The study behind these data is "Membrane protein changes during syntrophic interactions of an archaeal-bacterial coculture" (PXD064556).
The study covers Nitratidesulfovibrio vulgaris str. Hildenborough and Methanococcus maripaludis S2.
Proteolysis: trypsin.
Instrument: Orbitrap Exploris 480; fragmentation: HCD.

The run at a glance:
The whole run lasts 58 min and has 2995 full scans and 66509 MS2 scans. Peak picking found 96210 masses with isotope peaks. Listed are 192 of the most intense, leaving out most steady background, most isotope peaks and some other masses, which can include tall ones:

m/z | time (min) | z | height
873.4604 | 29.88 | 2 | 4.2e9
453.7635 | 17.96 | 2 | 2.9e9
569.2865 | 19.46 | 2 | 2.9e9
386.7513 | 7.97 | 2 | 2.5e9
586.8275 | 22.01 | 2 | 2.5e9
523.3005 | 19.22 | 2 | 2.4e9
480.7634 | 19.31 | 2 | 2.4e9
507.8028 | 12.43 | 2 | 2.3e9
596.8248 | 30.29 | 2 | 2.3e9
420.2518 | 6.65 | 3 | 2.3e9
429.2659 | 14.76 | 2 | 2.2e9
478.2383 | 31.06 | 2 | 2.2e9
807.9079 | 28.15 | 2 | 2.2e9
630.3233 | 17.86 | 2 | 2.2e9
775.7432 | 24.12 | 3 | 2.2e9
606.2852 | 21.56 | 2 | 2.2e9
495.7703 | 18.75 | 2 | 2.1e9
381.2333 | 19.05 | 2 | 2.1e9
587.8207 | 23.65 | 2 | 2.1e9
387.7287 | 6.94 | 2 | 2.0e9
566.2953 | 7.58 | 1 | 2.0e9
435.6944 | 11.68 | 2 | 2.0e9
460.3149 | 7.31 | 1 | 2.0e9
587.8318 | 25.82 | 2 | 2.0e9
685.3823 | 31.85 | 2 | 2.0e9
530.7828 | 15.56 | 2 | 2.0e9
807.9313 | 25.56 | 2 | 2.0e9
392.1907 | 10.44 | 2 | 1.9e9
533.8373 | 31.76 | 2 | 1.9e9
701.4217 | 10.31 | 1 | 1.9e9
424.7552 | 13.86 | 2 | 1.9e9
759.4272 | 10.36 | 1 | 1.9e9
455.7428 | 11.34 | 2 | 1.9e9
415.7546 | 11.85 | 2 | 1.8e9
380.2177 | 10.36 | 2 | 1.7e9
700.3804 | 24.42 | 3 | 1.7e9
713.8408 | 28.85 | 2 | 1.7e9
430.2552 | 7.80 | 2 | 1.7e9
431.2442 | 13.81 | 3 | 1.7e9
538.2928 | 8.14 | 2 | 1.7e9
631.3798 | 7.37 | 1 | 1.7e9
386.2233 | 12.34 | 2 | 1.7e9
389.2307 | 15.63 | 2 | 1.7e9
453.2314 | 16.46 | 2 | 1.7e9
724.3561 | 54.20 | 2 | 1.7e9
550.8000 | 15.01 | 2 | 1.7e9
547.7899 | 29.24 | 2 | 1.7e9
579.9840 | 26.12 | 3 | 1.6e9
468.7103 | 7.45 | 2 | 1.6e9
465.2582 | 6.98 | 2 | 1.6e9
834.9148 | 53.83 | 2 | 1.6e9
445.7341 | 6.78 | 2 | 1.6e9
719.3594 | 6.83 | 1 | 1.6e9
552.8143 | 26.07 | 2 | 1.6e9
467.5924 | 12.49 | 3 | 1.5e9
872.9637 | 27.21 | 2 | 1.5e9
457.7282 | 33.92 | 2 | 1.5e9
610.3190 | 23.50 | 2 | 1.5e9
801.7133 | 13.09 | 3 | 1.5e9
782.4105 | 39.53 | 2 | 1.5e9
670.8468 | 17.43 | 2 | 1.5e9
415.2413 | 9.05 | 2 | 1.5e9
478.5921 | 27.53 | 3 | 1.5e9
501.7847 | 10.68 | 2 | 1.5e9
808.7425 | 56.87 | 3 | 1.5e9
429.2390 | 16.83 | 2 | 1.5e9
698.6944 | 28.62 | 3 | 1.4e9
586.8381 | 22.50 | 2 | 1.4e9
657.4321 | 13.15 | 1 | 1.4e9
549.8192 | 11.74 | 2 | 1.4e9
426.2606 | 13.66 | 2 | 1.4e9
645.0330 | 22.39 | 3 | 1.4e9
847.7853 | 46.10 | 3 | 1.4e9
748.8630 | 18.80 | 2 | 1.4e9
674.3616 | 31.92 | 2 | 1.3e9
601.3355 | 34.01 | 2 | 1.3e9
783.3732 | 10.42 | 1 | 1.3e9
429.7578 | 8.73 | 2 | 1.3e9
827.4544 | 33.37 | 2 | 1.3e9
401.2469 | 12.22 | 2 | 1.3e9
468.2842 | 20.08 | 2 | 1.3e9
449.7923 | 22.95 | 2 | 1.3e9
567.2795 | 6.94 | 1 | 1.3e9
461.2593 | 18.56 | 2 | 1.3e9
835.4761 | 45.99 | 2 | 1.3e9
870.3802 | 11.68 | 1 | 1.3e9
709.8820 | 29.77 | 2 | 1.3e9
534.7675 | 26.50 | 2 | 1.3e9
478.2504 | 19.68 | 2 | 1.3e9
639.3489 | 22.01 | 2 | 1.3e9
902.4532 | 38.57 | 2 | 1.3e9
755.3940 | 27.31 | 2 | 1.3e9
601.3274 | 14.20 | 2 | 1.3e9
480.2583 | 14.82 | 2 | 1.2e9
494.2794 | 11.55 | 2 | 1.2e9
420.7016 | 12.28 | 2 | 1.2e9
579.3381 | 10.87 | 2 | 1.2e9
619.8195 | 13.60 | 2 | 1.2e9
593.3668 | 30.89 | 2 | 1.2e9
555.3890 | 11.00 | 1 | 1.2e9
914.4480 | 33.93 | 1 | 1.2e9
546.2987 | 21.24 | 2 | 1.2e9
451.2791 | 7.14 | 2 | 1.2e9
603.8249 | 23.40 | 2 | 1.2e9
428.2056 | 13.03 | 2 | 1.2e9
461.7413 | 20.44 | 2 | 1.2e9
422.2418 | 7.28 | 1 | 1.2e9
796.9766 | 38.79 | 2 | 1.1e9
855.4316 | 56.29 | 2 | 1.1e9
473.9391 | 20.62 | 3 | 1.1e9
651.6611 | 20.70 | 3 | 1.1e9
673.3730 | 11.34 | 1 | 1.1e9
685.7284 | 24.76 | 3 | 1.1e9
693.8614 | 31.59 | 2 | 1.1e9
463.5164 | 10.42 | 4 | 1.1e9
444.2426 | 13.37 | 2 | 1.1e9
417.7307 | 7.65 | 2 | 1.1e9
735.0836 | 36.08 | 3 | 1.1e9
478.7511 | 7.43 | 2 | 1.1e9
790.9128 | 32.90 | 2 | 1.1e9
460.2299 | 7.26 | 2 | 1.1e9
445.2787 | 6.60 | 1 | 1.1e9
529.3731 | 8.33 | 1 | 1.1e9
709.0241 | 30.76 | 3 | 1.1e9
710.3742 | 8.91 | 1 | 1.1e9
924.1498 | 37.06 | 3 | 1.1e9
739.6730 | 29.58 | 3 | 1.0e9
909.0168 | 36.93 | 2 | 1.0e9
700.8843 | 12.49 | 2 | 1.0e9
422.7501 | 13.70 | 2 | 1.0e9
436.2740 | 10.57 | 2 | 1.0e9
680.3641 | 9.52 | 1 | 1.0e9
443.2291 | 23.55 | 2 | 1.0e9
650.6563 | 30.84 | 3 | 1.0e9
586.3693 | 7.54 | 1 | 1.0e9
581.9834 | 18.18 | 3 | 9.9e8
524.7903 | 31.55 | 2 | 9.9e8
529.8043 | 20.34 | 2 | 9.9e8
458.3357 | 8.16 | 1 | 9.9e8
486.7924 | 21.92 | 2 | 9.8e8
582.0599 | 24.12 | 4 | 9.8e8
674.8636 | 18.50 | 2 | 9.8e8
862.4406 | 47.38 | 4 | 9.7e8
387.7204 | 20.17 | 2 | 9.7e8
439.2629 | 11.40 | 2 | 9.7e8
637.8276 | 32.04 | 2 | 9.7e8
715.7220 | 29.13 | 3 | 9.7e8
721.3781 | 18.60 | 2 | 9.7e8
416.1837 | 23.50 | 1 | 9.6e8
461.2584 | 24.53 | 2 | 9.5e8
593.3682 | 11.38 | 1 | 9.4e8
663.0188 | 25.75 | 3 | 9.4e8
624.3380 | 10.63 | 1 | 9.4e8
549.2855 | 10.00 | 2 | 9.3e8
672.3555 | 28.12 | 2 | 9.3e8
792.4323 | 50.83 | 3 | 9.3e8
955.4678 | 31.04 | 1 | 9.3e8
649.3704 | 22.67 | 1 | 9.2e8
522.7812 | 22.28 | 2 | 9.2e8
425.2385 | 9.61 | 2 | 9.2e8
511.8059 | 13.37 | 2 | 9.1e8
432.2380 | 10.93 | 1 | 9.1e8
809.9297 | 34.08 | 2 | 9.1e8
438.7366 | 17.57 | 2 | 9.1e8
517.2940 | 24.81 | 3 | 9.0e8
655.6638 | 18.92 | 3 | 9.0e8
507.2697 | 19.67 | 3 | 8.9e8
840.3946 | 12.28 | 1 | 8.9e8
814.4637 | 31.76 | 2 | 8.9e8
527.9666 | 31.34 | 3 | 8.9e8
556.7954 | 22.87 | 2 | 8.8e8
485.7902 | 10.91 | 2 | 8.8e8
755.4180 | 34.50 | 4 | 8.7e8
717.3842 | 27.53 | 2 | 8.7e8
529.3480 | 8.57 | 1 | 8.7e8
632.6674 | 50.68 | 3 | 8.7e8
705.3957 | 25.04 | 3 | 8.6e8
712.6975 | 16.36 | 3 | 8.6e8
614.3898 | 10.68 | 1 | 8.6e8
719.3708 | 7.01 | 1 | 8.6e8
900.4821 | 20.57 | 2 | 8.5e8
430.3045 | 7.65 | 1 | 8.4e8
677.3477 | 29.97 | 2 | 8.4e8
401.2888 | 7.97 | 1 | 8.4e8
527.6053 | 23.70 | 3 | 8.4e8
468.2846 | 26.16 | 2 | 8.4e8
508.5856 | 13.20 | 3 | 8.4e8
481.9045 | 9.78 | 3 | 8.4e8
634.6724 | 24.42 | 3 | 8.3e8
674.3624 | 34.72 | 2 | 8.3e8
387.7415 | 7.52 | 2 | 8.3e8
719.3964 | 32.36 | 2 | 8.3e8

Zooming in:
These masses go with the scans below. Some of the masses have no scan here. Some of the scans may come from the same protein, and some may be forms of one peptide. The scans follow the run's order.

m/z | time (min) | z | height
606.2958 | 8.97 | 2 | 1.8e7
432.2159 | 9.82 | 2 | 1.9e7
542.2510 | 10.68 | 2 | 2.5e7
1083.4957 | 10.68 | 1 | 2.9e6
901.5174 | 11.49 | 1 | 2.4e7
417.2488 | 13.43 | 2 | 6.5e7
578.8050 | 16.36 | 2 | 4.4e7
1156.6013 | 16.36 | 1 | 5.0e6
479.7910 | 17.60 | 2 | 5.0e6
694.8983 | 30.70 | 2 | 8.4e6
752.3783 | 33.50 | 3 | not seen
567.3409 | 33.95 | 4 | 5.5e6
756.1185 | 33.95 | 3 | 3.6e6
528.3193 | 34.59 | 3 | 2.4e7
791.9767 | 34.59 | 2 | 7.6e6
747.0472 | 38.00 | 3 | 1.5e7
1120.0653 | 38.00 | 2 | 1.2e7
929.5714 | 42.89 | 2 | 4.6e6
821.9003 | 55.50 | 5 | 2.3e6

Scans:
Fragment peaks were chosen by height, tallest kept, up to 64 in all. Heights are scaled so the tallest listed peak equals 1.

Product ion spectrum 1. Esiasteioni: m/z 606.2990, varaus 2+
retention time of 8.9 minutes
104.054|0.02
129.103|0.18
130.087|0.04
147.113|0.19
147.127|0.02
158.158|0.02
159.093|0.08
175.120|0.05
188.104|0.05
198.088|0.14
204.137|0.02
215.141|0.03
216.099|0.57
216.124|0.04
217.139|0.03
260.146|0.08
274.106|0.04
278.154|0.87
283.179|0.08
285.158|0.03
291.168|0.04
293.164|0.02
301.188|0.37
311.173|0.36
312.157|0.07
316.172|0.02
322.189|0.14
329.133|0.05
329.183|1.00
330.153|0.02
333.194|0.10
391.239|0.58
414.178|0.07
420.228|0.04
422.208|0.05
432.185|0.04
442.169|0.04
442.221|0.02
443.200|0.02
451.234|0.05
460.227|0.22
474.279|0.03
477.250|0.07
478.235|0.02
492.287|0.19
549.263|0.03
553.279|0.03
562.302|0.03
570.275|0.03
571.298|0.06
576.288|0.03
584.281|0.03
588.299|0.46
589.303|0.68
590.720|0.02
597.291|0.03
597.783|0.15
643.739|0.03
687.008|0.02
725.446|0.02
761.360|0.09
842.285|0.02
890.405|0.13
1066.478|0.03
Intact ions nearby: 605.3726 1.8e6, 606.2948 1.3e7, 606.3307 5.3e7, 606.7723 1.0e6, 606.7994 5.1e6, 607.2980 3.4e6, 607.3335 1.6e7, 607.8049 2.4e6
Peptide call: KMTREDEFR
Posterior probability: 90%
Fragment assignments: 175.120 y1 +R, 322.189 y2 +F, 451.234 y3 +E, 260.146 b2 +KM, 761.360 b6, 890.405 b7 +E, 1066.478 y8-17, 333.194 a3, 597.291 precursor-18^2, 597.783 precursor-17^2, 104.054 imm(M)

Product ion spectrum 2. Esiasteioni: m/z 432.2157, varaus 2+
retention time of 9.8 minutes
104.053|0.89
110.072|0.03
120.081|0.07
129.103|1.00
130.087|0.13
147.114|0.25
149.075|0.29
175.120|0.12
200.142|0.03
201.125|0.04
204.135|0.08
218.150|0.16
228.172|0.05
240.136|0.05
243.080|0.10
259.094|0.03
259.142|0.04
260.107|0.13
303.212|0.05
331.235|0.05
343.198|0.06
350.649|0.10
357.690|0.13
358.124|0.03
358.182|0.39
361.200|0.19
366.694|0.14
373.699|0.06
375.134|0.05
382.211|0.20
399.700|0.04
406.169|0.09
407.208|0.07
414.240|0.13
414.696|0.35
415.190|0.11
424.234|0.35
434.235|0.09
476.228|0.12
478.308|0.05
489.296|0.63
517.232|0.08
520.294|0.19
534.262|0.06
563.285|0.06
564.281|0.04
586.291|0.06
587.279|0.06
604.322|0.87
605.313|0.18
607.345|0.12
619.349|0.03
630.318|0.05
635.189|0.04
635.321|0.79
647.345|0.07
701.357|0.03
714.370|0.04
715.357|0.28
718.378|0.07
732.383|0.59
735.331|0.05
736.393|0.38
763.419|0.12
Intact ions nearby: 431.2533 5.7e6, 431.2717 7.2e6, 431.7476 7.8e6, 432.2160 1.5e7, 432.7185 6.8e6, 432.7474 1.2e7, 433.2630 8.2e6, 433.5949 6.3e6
Peptide call: no confident match

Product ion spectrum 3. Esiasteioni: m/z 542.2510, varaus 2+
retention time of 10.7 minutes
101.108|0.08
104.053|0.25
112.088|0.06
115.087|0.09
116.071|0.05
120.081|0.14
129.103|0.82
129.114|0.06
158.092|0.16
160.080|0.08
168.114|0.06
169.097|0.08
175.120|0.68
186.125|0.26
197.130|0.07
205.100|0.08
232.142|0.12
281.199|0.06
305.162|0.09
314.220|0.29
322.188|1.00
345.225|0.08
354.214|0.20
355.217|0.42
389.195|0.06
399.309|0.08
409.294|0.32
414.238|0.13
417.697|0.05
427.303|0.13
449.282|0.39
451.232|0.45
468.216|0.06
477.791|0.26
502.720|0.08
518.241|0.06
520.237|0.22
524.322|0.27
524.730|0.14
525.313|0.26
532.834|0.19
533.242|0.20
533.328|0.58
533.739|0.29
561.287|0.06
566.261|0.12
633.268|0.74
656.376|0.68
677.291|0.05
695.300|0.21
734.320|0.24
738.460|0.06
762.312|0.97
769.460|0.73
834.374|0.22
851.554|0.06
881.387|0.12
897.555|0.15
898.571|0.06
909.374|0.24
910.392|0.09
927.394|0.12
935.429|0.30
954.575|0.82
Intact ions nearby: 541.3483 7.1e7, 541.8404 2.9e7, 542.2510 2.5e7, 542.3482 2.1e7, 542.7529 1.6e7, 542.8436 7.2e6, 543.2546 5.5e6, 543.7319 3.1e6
Against scan 1, this peptide measures about 128.10 Da lighter. The peaks in common include scan 1's y1, y2 and y3. Shifted by that mass: that scan's b6 to 633.268 (b5 here), b7 to 762.312 (b6 here).
Peptide call: MTREDEFR
Posterior probability: 99%
Fragment assignments: 175.120 y1 +R, 322.188 y2 +F, 451.232 y3 +E, 566.261 y4 +D, 695.300 y5 +E, 389.195 b3 +MTR, 518.241 b4 +E, 633.268 b5 +D, 762.312 b6 +E, 909.374 b7 +F, 158.092 y1-17, 305.162 y2-17, 677.291 y5-18, 834.374 y6-17, 935.429 y7-17, 468.216 y7-17^2, 205.100 a2, 734.320 a6, 881.387 a7, 533.242 precursor-18^2, 533.739 precursor-17^2, 104.053 imm(M), 112.088 imm(R-17), 120.081 imm(F), 129.114 imm(R)
Probably mixed in: KGKLDPVIGR (2+), giving 186.125 b2, 232.142 y2, 314.220 b3, 345.225 y3, 427.303 b4, 656.376 y6, 769.460 y7, 897.555 y8, 954.575 y9

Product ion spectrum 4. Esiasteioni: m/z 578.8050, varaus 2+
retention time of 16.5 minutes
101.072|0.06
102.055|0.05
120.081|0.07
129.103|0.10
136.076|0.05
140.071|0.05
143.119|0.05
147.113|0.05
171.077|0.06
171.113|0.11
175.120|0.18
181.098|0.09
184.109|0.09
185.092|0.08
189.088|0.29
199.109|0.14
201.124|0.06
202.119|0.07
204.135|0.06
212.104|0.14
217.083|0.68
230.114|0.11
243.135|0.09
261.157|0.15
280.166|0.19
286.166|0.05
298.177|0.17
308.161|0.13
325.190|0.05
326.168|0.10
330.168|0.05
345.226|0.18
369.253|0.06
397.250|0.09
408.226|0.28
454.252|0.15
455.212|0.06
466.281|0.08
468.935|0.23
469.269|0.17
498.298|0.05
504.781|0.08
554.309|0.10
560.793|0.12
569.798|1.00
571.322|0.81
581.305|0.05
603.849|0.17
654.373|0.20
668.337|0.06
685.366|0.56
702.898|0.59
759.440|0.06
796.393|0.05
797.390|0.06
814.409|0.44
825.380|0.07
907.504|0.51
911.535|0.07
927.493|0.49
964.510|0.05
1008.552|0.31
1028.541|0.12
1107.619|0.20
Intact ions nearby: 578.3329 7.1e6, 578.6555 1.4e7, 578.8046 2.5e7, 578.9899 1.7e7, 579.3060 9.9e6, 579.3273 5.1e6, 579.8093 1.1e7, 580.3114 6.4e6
Peptide call: QTLENPEGIR
Posterior probability: 99%
Fragment assignments: 175.120 y1 +R, 345.226 y3 +GI, 571.322 y5 +PE, 286.166 y5^2, 685.366 y6 +N, 814.409 y7 +E, 927.493 y8 +L, 1028.541 y9 +T, 230.114 b2 +QT, 668.337 y6-17, 796.393 y7-18, 797.390 y7-17, 212.104 b2-18, 325.190 b3-18, 455.212 b4-17, 101.072 a1, 202.119 a2, 569.798 precursor-18^2, 143.119 GI-28 internal, 171.113 GI internal, 243.135 LE internal, 102.055 imm(E)
Probably mixed in: SEIPTVVTPTKDYKR (3+), giving 217.083 b2, 330.168 b3, 466.281 y3, 581.305 y4, 907.504 y7, 1008.552 y8, 1107.619 y9

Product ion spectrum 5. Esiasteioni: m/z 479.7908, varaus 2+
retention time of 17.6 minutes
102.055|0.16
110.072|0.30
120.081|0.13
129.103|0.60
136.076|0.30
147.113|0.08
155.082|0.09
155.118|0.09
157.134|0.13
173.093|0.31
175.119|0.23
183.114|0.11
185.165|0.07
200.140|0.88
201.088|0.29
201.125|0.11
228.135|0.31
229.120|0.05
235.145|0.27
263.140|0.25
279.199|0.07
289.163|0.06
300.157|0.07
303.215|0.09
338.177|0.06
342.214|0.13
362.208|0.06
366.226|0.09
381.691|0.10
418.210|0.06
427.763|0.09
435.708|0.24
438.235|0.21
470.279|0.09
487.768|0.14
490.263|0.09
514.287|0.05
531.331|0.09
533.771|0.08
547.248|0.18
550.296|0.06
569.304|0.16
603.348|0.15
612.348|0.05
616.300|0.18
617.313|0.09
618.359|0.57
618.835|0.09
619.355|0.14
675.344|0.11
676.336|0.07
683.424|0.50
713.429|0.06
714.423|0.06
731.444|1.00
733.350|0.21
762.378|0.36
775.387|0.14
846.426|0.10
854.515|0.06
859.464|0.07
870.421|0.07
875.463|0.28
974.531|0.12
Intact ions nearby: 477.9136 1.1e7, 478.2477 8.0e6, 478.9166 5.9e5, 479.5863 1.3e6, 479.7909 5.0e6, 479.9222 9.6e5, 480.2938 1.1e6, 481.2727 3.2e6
Peptide call: NILSLDRK
Posterior probability: 99%
Fragment assignments: 147.113 y1 +K, 303.215 y2 +R, 531.331 y4 +LD, 618.359 y5 +S, 731.444 y6 +L, 366.226 y6^2, 228.135 b2 +NI, 129.103 y1-18, 713.429 y6-18, 714.423 y6-17, 200.140 a2
Probably mixed in: AEVYVLSKEEGGR (3+), giving 175.119 y1, 201.088 b2, 289.163 y3, 300.157 b3, 547.248 y5, 675.344 y6, 762.378 y7, 875.463 y8, 974.531 y9

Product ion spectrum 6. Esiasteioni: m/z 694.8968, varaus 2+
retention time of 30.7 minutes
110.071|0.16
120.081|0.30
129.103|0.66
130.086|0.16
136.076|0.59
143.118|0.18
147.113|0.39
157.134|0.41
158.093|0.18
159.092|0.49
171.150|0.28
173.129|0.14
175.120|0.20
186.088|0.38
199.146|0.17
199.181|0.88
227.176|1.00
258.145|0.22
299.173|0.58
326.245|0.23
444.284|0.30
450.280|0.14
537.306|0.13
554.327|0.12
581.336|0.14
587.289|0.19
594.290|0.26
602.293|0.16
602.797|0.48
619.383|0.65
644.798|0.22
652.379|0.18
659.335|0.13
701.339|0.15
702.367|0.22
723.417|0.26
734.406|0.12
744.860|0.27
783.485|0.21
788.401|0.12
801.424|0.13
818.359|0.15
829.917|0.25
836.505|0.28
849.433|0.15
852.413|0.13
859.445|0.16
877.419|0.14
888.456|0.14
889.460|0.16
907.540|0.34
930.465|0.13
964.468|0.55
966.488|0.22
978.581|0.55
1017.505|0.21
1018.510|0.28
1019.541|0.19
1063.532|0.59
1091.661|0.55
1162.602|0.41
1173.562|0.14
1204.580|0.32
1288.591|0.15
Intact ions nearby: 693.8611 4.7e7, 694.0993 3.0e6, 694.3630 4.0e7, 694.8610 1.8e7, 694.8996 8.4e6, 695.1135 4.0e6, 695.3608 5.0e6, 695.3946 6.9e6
Peptide call: ILVVDDDPYIVK
Posterior probability: 90%
Fragment assignments: 147.113 y1 +K, 619.383 y5, 734.406 y6 +D, 849.433 y7 +D, 964.468 y8 +D, 1063.532 y9 +V, 1162.602 y10 +V, 227.176 b2 +IL, 326.245 b3 +V, 129.103 y1-18, 130.086 y1-17, 199.181 a2, 136.076 imm(Y)
Probably mixed in: ELKEVGLSYVGISLDGGEEVHDKFR (4+), giving 175.120 y1, 702.367 y5, 1019.541 b9, 1173.562 y10, 1288.591 y11

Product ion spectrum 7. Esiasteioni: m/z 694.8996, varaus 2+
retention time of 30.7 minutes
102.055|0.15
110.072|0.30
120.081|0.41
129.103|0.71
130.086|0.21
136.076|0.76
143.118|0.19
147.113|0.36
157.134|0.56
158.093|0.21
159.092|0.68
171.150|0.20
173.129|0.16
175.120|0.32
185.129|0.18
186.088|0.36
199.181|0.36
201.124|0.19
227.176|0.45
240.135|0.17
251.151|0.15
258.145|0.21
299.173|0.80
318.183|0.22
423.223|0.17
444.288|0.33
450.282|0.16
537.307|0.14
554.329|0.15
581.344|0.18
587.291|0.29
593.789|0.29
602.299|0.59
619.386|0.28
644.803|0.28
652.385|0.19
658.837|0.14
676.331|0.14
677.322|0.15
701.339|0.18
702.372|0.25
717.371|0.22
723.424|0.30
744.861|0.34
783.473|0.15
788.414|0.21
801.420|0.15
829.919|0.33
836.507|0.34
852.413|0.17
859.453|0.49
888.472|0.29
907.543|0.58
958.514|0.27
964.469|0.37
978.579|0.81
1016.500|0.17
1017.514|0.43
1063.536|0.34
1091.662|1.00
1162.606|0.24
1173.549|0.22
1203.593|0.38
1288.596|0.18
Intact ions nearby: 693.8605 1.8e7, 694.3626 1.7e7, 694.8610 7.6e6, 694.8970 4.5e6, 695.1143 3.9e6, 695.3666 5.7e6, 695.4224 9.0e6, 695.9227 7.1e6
The same precursor as scan 6 and at about the same time. Recurring here: scan 6's b2, y1, y5, y8, y9 and y10.
Peptide call: ILVVDDDPYIVK
Posterior probability: 90%
Fragment assignments: 147.113 y1 +K, 619.386 y5, 964.469 y8 +DDD, 1063.536 y9 +V, 1162.606 y10 +V, 227.176 b2 +IL, 129.103 y1-18, 130.086 y1-17, 199.181 a2, 136.076 imm(Y)

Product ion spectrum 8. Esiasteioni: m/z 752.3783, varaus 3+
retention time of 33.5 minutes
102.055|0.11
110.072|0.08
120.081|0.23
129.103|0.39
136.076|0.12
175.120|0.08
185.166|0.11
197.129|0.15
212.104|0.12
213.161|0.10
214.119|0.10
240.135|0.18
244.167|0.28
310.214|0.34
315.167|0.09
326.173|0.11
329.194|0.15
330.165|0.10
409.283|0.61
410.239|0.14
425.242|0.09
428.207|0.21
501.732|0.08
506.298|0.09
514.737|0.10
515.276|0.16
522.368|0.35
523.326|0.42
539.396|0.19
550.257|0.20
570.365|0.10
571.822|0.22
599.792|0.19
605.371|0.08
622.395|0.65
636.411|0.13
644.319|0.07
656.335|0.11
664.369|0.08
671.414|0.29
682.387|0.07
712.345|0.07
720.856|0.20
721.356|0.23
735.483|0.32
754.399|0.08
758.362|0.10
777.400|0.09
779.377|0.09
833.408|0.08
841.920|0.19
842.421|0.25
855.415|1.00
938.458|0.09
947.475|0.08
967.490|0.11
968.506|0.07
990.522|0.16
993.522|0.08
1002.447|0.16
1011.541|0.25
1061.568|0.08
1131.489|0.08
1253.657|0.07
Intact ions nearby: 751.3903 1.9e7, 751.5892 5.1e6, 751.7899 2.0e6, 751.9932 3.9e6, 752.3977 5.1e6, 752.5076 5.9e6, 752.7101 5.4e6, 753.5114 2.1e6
Peptide call: EKPDLVTLDLEM[+15.9949]PNEWGPR
Posterior probability: 99%
Fragment assignments: 175.120 y1 +R, 329.194 y3 +GP, 515.276 y4 +W, 644.319 y5 +E, 758.362 y6 +N, 855.415 y7 +P, 428.207 y7^2, 1002.447 y8 +M[+15.9949], 501.732 y8^2, 1131.489 y9 +E, 682.387 b6, 1011.541 b9 +TLD, 1253.657 b11 +LE, 938.458 y8-64, 240.135 b2-18, 664.369 b6-18, 993.522 b9-18, 102.055 a1, 326.173 PDL internal, 330.165 TLD internal, 425.242 PDLV internal

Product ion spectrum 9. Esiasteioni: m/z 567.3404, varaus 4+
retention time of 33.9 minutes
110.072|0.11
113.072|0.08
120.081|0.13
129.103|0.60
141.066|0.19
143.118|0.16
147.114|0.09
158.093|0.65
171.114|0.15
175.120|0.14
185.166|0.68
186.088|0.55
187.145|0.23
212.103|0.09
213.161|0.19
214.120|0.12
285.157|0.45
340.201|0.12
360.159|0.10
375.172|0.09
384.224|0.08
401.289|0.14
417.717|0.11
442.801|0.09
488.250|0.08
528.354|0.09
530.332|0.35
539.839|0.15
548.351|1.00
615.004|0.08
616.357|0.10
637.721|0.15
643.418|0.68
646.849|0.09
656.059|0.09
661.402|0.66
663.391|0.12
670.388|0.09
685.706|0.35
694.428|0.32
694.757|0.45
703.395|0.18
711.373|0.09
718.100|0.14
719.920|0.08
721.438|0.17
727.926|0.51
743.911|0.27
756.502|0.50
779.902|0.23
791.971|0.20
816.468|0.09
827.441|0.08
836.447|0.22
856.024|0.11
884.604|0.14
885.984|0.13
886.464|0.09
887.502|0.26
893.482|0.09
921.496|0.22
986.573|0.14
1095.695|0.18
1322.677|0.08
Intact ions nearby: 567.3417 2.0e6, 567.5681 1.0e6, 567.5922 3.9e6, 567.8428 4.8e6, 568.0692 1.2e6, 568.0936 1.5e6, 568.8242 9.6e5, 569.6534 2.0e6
Peptide call: NAVASLKKPFDPNKLLEIIR
Posterior probability: 99%
Fragment assignments: 175.120 y1 +R, 401.289 y3 +II, 530.332 y4 +E, 643.418 y5 +L, 756.502 y6 +L, 884.604 y7 +K, 442.801 y7^2, 1095.695 y9 +PN, 548.351 y9^2, 727.926 y12^2 +PFD, 791.971 y13^2 +K, 856.024 y14^2 +K, 637.721 y16^3 +SL, 661.402 y17^3 +A, 694.428 y18^3 +V, 718.100 y19^3 +A, 186.088 b2 +NA, 285.157 b3 +V, 539.839 y9-17^2, 670.388 y11-18^2, 158.093 a2, 143.118 AV-28 internal, 171.114 AV internal, 212.103 PN internal, 340.201 PNK internal, 360.159 PFD internal, 488.250 KPFD internal, 120.081 imm(F), 694.757 y18^3 13C

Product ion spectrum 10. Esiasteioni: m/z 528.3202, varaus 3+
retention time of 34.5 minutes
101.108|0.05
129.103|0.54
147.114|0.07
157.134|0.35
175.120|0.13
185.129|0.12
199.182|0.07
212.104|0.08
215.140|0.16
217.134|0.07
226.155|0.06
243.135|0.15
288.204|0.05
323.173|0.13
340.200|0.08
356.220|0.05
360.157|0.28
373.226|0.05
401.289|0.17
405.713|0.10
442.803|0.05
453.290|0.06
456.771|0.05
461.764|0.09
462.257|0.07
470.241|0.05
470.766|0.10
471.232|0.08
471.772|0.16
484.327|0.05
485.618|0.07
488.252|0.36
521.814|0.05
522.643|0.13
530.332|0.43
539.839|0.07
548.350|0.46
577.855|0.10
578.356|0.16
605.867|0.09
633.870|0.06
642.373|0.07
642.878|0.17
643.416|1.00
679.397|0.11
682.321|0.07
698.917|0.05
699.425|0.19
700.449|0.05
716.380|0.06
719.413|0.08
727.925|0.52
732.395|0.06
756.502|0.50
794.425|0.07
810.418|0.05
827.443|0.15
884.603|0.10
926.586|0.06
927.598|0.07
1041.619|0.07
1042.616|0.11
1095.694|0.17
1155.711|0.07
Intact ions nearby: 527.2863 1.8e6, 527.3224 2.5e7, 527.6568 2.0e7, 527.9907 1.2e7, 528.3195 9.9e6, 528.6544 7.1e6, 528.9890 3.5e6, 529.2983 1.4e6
Relative to scan 9, the neutral mass is about 683.39 Da lighter. The peaks in common include scan 9's y4, y5, y6, y7, y7^2, y9, y9^2 and y12^2.
Peptide call: KPFDPNKLLEIIR
Posterior probability: 99%
Fragment assignments: 175.120 y1 +R, 288.204 y2 +I, 401.289 y3 +I, 530.332 y4 +E, 643.416 y5 +L, 756.502 y6 +L, 884.603 y7 +K, 442.803 y7^2, 1095.694 y9 +PN, 548.350 y9^2, 605.867 y10^2 +D, 679.397 y11^2 +F, 727.925 y12^2 +P, 485.618 y12^3, 226.155 b2 +KP, 373.226 b3 +F, 488.252 b4 +D, 827.443 b7 +PNK, 470.766 b8^2 +L, 539.839 y9-17^2, 719.413 y12-17^2, 470.241 b4-18, 682.321 b6-17, 810.418 b7-17, 405.713 b7-17^2, 461.764 b8-18^2, 462.257 b8-17^2, 101.108 a1, 522.643 precursor-17^3, 212.104 PN internal, 215.140 LE-28 internal, 243.135 LE internal, 340.200 PNK internal, 356.220 LLE internal, 360.157 PFD internal

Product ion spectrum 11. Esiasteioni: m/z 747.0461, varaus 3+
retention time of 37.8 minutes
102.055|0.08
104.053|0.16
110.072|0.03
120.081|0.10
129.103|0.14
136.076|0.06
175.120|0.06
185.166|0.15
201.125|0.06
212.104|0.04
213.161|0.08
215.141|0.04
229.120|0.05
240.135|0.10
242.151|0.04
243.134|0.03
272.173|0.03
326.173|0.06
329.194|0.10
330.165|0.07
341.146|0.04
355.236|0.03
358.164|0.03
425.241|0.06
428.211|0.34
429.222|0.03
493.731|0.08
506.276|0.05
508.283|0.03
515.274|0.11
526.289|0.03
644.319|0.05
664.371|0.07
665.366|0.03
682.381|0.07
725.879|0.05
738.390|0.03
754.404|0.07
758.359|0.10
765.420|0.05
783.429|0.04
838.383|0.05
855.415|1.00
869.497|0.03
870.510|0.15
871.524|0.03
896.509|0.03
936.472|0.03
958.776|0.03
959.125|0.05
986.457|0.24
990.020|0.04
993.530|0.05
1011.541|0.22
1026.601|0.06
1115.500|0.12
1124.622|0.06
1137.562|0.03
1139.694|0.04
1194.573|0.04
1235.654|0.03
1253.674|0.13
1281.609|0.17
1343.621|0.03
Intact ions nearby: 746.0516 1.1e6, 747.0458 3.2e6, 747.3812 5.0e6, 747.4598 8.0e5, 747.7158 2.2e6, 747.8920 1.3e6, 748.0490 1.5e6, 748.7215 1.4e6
Against scan 8, this peptide measures about 16.00 Da lighter. Recurring here: scan 8's b11, y1, y3, y4, y5, y6, y7 and y7^2. Shifted by that mass, divided by the ion's charge: scan 8's y8 to 986.457, y8^2 to 493.731, y9 to 1115.500.
Peptide call: EKPDLVTLDLEMPNEWGPR
Posterior probability: 99%
Fragment assignments: 175.120 y1 +R, 272.173 y2 +P, 329.194 y3 +G, 515.274 y4 +W, 644.319 y5 +E, 758.359 y6 +N, 855.415 y7 +P, 428.211 y7^2, 986.457 y8 +M, 493.731 y8^2, 1115.500 y9 +E, 1343.621 y11 +DL, 682.381 b6, 783.429 b7 +T, 896.509 b8 +L, 1011.541 b9 +D, 506.276 b9^2, 1124.622 b10 +L, 1253.674 b11 +E, 838.383 y7-17, 240.135 b2-18, 664.371 b6-18, 765.420 b7-18, 993.530 b9-18, 1235.654 b11-18, 102.055 a1, 185.166 LV-28 internal, 201.125 VT internal, 212.104 PN internal, 213.161 LV internal, 215.141 TL internal, 229.120 DL internal, 243.134 LE internal, 326.173 PDL internal, 330.165 TLD internal, 341.146 PNE internal, 358.164 DLE internal, 425.241 PDLV internal, 526.289 PDLVT internal, 104.053 imm(M)
Probably mixed in: LAGLLGVPVVETVAR (2+), giving 242.151 b3, 355.236 b4, 870.510 y8, 1026.601 y10

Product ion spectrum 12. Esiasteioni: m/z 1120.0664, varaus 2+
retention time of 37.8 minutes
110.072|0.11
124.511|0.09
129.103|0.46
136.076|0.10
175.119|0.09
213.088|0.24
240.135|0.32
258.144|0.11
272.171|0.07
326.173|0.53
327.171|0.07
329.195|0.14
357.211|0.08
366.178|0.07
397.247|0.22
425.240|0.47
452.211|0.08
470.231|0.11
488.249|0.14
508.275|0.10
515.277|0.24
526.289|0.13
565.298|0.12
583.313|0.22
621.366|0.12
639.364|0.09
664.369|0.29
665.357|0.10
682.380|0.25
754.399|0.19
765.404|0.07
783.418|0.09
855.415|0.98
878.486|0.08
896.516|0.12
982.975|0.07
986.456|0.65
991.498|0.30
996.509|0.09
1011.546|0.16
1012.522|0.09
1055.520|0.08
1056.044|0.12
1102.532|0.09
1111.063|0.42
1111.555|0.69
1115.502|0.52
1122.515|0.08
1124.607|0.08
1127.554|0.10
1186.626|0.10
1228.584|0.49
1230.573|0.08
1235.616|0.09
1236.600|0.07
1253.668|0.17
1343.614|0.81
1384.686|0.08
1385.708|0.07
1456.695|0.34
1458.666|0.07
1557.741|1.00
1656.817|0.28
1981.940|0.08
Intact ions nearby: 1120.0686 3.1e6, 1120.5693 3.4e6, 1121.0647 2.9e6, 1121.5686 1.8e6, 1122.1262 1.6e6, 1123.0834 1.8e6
Same neutral mass as scan 11, in a different charge state and at about the same time. Shared peaks include scan 11's y1, y2, y3, y4, y7, y8, y9 and y11.
Peptide call: EKPDLVTLDLEMPNEWGPR
Posterior probability: 99%
Fragment assignments: 175.119 y1 +R, 272.171 y2 +P, 329.195 y3 +G, 515.277 y4 +W, 855.415 y7 +PNE, 986.456 y8 +M, 1115.502 y9 +E, 1228.584 y10 +L, 1343.614 y11 +D, 1456.695 y12 +L, 1557.741 y13 +T, 1656.817 y14 +V, 1981.940 y17 +PDL, 991.498 y17^2, 1055.520 y18^2 +K, 258.144 b2 +EK, 470.231 b4 +PD, 583.313 b5 +L, 682.380 b6 +V, 783.418 b7 +T, 896.516 b8 +L, 1011.546 b9 +D, 1124.607 b10 +L, 1253.668 b11 +E, 1384.686 b12 +M, 982.975 y17-17^2, 240.135 b2-18, 452.211 b4-18, 565.298 b5-18, 664.369 b6-18, 665.357 b6-17, 765.404 b7-18, 878.486 b8-18, 1111.063 precursor-18^2, 1111.555 precursor-17^2, 213.088 PD internal, 326.173 PDL internal, 425.240 PDLV internal, 526.289 PDLVT internal

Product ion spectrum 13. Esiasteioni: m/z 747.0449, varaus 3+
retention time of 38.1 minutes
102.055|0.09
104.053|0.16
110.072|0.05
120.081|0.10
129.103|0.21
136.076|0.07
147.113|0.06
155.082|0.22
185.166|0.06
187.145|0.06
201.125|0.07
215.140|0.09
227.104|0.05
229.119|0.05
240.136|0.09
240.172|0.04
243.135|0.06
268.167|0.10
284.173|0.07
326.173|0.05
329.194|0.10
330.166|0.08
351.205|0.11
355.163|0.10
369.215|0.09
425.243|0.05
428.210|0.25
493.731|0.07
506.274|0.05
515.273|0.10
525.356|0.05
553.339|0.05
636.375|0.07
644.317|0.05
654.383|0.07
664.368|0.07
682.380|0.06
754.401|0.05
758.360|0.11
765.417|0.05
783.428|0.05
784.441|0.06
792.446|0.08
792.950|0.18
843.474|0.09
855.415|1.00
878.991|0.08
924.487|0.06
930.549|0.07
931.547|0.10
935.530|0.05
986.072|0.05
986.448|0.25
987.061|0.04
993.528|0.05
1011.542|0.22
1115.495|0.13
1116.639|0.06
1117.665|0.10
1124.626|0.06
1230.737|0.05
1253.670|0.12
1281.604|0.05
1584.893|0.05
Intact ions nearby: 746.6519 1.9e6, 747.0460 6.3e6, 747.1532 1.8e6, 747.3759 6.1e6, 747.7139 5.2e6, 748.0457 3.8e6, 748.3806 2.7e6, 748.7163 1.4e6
Same precursor as scan 11 and at about the same time. The peaks in common include scan 11's y4, y5, y6, y7, y7^2, y8, y8^2 and y9.
Peptide call: EKPDLVTLDLEMPNEWGPR
Posterior probability: 99%
Fragment assignments: 329.194 y3 +GPR, 515.273 y4 +W, 644.317 y5 +E, 758.360 y6 +N, 855.415 y7 +P, 428.210 y7^2, 986.448 y8 +M, 493.731 y8^2, 1115.495 y9 +E, 682.380 b6, 783.428 b7 +T, 1011.542 b9 +LD, 506.274 b9^2, 1124.626 b10 +L, 1253.670 b11 +E, 240.136 b2-18, 227.104 b4-17^2, 664.368 b6-18, 765.417 b7-18, 993.528 b9-18, 102.055 a1, 654.383 a6, 155.082 GP internal, 187.145 TL-28 internal, 201.125 VT internal, 215.140 TL internal, 229.119 DL internal, 243.135 LE internal, 326.173 PDL internal, 330.166 TLD internal, 425.243 PDLV internal, 104.053 imm(M)

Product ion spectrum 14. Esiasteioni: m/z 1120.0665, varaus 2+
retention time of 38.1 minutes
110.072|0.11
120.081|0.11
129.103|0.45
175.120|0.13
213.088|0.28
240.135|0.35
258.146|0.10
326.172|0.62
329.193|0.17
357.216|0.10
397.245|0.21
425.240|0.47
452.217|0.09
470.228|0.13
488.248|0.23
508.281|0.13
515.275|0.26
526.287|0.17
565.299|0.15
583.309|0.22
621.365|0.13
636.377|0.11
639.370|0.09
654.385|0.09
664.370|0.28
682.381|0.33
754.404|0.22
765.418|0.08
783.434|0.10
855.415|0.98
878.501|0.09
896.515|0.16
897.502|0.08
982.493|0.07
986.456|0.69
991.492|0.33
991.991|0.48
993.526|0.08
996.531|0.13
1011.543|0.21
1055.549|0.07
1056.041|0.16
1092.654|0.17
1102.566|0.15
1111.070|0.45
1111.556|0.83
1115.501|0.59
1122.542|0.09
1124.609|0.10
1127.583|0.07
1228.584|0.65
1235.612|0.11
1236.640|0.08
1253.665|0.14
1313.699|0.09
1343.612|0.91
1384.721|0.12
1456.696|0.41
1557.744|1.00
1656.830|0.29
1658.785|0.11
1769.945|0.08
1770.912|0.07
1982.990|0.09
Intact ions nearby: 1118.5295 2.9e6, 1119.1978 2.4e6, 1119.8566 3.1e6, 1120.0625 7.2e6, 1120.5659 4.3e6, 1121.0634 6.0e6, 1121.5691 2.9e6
Same precursor as scan 12 and at about the same time. Shared peaks include scan 12's y7, y8, y9, y10, y11, y12, y13 and y17^2.
Peptide call: EKPDLVTLDLEMPNEWGPR
Posterior probability: 99%
Fragment assignments: 175.120 y1 +R, 329.193 y3 +GP, 515.275 y4 +W, 855.415 y7 +PNE, 986.456 y8 +M, 1115.501 y9 +E, 1228.584 y10 +L, 1343.612 y11 +D, 1456.696 y12 +L, 1557.744 y13 +T, 991.492 y17^2, 1055.549 y18^2 +K, 258.146 b2 +EK, 470.228 b4 +PD, 583.309 b5 +L, 682.381 b6 +V, 783.434 b7 +T, 896.515 b8 +L, 1011.543 b9 +D, 1253.665 b11 +LE, 1384.721 b12 +M, 982.493 y17-18^2, 240.135 b2-18, 452.217 b4-18, 565.299 b5-18, 664.370 b6-18, 765.418 b7-18, 878.501 b8-18, 993.526 b9-18, 1236.640 b11-17, 654.385 a6, 1111.556 precursor-17^2, 213.088 PD internal, 326.172 PDL internal, 425.240 PDLV internal, 526.287 PDLVT internal, 639.370 PDLVTL internal, 991.991 y17^2 13C

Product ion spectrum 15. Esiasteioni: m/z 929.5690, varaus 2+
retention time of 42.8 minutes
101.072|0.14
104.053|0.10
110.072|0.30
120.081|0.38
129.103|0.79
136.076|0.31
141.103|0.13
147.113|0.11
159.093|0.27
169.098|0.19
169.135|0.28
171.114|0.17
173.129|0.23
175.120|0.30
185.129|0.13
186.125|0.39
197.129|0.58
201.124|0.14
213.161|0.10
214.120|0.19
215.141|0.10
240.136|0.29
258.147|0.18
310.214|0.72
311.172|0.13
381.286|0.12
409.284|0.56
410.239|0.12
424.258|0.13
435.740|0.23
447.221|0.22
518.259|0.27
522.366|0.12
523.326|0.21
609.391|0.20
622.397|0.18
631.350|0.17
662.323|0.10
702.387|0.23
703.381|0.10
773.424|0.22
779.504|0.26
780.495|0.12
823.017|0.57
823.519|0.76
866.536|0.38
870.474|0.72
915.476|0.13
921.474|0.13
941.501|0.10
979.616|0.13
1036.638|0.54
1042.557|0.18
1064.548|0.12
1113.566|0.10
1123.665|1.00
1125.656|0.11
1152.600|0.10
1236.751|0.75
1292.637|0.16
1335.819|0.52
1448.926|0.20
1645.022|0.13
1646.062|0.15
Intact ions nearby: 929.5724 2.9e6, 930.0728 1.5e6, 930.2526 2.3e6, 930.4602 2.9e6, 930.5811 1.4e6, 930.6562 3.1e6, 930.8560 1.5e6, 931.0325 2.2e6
Peptide call: NVPVIVISGLSGIHLAIR
Posterior probability: 99%
Fragment assignments: 175.120 y1 +R, 609.391 y5, 779.504 y7 +GI, 866.536 y8 +S, 979.616 y9 +L, 1036.638 y10 +G, 1123.665 y11 +S, 1236.751 y12 +I, 1335.819 y13 +V, 1448.926 y14 +I, 1645.022 y16 +PV, 823.017 y16^2, 214.120 b2 +NV, 311.172 b3 +P, 410.239 b4 +V, 523.326 b5 +I, 622.397 b6 +V, 186.125 a2, 240.136 ISG-18 internal, 258.147 ISG internal, 310.214 PVI internal, 409.284 VPVI internal, 522.366 PVIVI internal, 110.072 imm(H), 823.519 y16^2 13C

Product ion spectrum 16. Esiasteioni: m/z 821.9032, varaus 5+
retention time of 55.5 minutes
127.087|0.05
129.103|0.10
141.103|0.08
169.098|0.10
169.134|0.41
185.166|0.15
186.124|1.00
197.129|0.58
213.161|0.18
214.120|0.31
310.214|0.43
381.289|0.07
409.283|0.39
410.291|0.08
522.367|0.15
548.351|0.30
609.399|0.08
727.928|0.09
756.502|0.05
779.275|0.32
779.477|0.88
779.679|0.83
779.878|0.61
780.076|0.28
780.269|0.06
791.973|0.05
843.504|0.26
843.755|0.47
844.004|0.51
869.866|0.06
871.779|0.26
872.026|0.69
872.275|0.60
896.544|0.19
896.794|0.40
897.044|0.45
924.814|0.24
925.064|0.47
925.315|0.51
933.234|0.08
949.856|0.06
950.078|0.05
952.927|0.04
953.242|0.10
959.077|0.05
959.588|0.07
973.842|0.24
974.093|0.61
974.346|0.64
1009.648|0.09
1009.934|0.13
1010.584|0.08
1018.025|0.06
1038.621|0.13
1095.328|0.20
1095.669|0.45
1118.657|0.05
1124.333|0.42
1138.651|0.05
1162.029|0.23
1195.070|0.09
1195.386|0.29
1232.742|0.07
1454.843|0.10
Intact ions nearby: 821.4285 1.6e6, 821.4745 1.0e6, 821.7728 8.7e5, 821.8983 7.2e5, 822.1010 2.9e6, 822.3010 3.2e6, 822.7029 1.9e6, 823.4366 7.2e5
Relative to scan 9, the neutral mass is about 1839.15 Da heavier. Shared peaks include that scan's y6, y9^2, y12^2 and y13^2.
Peptide call: NVPVIVISGLSGIHLAIRNAVASLKKPFDPNKLLEIIR
Posterior probability: 90%
Fragment assignments: 756.502 y6, 548.351 y9^2 +PNK, 1454.843 y12 +PFD, 727.928 y12^2, 791.973 y13^2 +K, 1038.621 y28^3, 1095.328 y30^3 +GL, 1124.333 y31^3 +S, 1162.029 y32^3 +I, 1232.742 y34^3 +IV, 779.275 y36^5 +PV, 214.120 b2 +NV, 1118.657 b12-18, 186.124 a2, 609.399 PVIVIS internal, 779.477 y36^5 13C, 779.679 y36^5 13C2, 779.878 y36^5 13C3, 1095.669 y30^3 13C
Probably mixed in: LPVVLFSSLITDALR (2+), giving 310.214 b3, 409.283 b4, 522.367 b5, 843.504 b8

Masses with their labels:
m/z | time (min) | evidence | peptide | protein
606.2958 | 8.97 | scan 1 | KMTREDEFR | DNA-binding response regulator (Q72FF5)
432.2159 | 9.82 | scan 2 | unassigned | -
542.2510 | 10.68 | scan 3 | MTREDEFR | DNA-binding response regulator (Q72FF5)
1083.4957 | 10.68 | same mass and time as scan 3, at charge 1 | MTREDEFR | DNA-binding response regulator (Q72FF5)
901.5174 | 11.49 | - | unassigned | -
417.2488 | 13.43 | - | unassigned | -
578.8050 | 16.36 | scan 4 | QTLENPEGIR | DNA-binding response regulator (Q72FF5)
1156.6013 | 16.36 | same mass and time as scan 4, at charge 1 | QTLENPEGIR | DNA-binding response regulator (Q72FF5)
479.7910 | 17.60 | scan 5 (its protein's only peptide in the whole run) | NILSLDRK | CBS domain protein (Q72D77) (rests on one peptide)
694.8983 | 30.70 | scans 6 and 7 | ILVVDDDPYIVK | DNA-binding response regulator (Q72FF5)
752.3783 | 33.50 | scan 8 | EKPDLVTLDLEM[+15.9949]PNEWGPR | DNA-binding response regulator (Q72FF5)
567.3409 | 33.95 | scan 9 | NAVASLKKPFDPNKLLEIIR | DNA-binding response regulator (Q72FF5)
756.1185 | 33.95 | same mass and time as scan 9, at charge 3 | NAVASLKKPFDPNKLLEIIR | DNA-binding response regulator (Q72FF5)
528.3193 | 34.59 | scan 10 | KPFDPNKLLEIIR | DNA-binding response regulator (Q72FF5)
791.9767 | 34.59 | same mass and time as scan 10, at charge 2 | KPFDPNKLLEIIR | DNA-binding response regulator (Q72FF5)
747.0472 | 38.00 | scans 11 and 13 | EKPDLVTLDLEMPNEWGPR | DNA-binding response regulator (Q72FF5)
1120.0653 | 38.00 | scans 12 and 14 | EKPDLVTLDLEMPNEWGPR | DNA-binding response regulator (Q72FF5)
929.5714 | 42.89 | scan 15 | NVPVIVISGLSGIHLAIR | DNA-binding response regulator (Q72FF5)
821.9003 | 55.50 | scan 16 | NVPVIVISGLSGIHLAIRNAVASLKKPFDPNKLLEIIR | DNA-binding response regulator (Q72FF5)

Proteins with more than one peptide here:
- Scans 1, 3, 4, 6, 7, 8, 9, 10, 11, 12, 13, 14, 15 and 16: 9 peptides of DNA-binding response regulator (DVU_0259, Q72FF5, Nitratidesulfovibrio vulgaris). These scans cover residues 5-16, 45-63 and 67-123 of its 129 residues.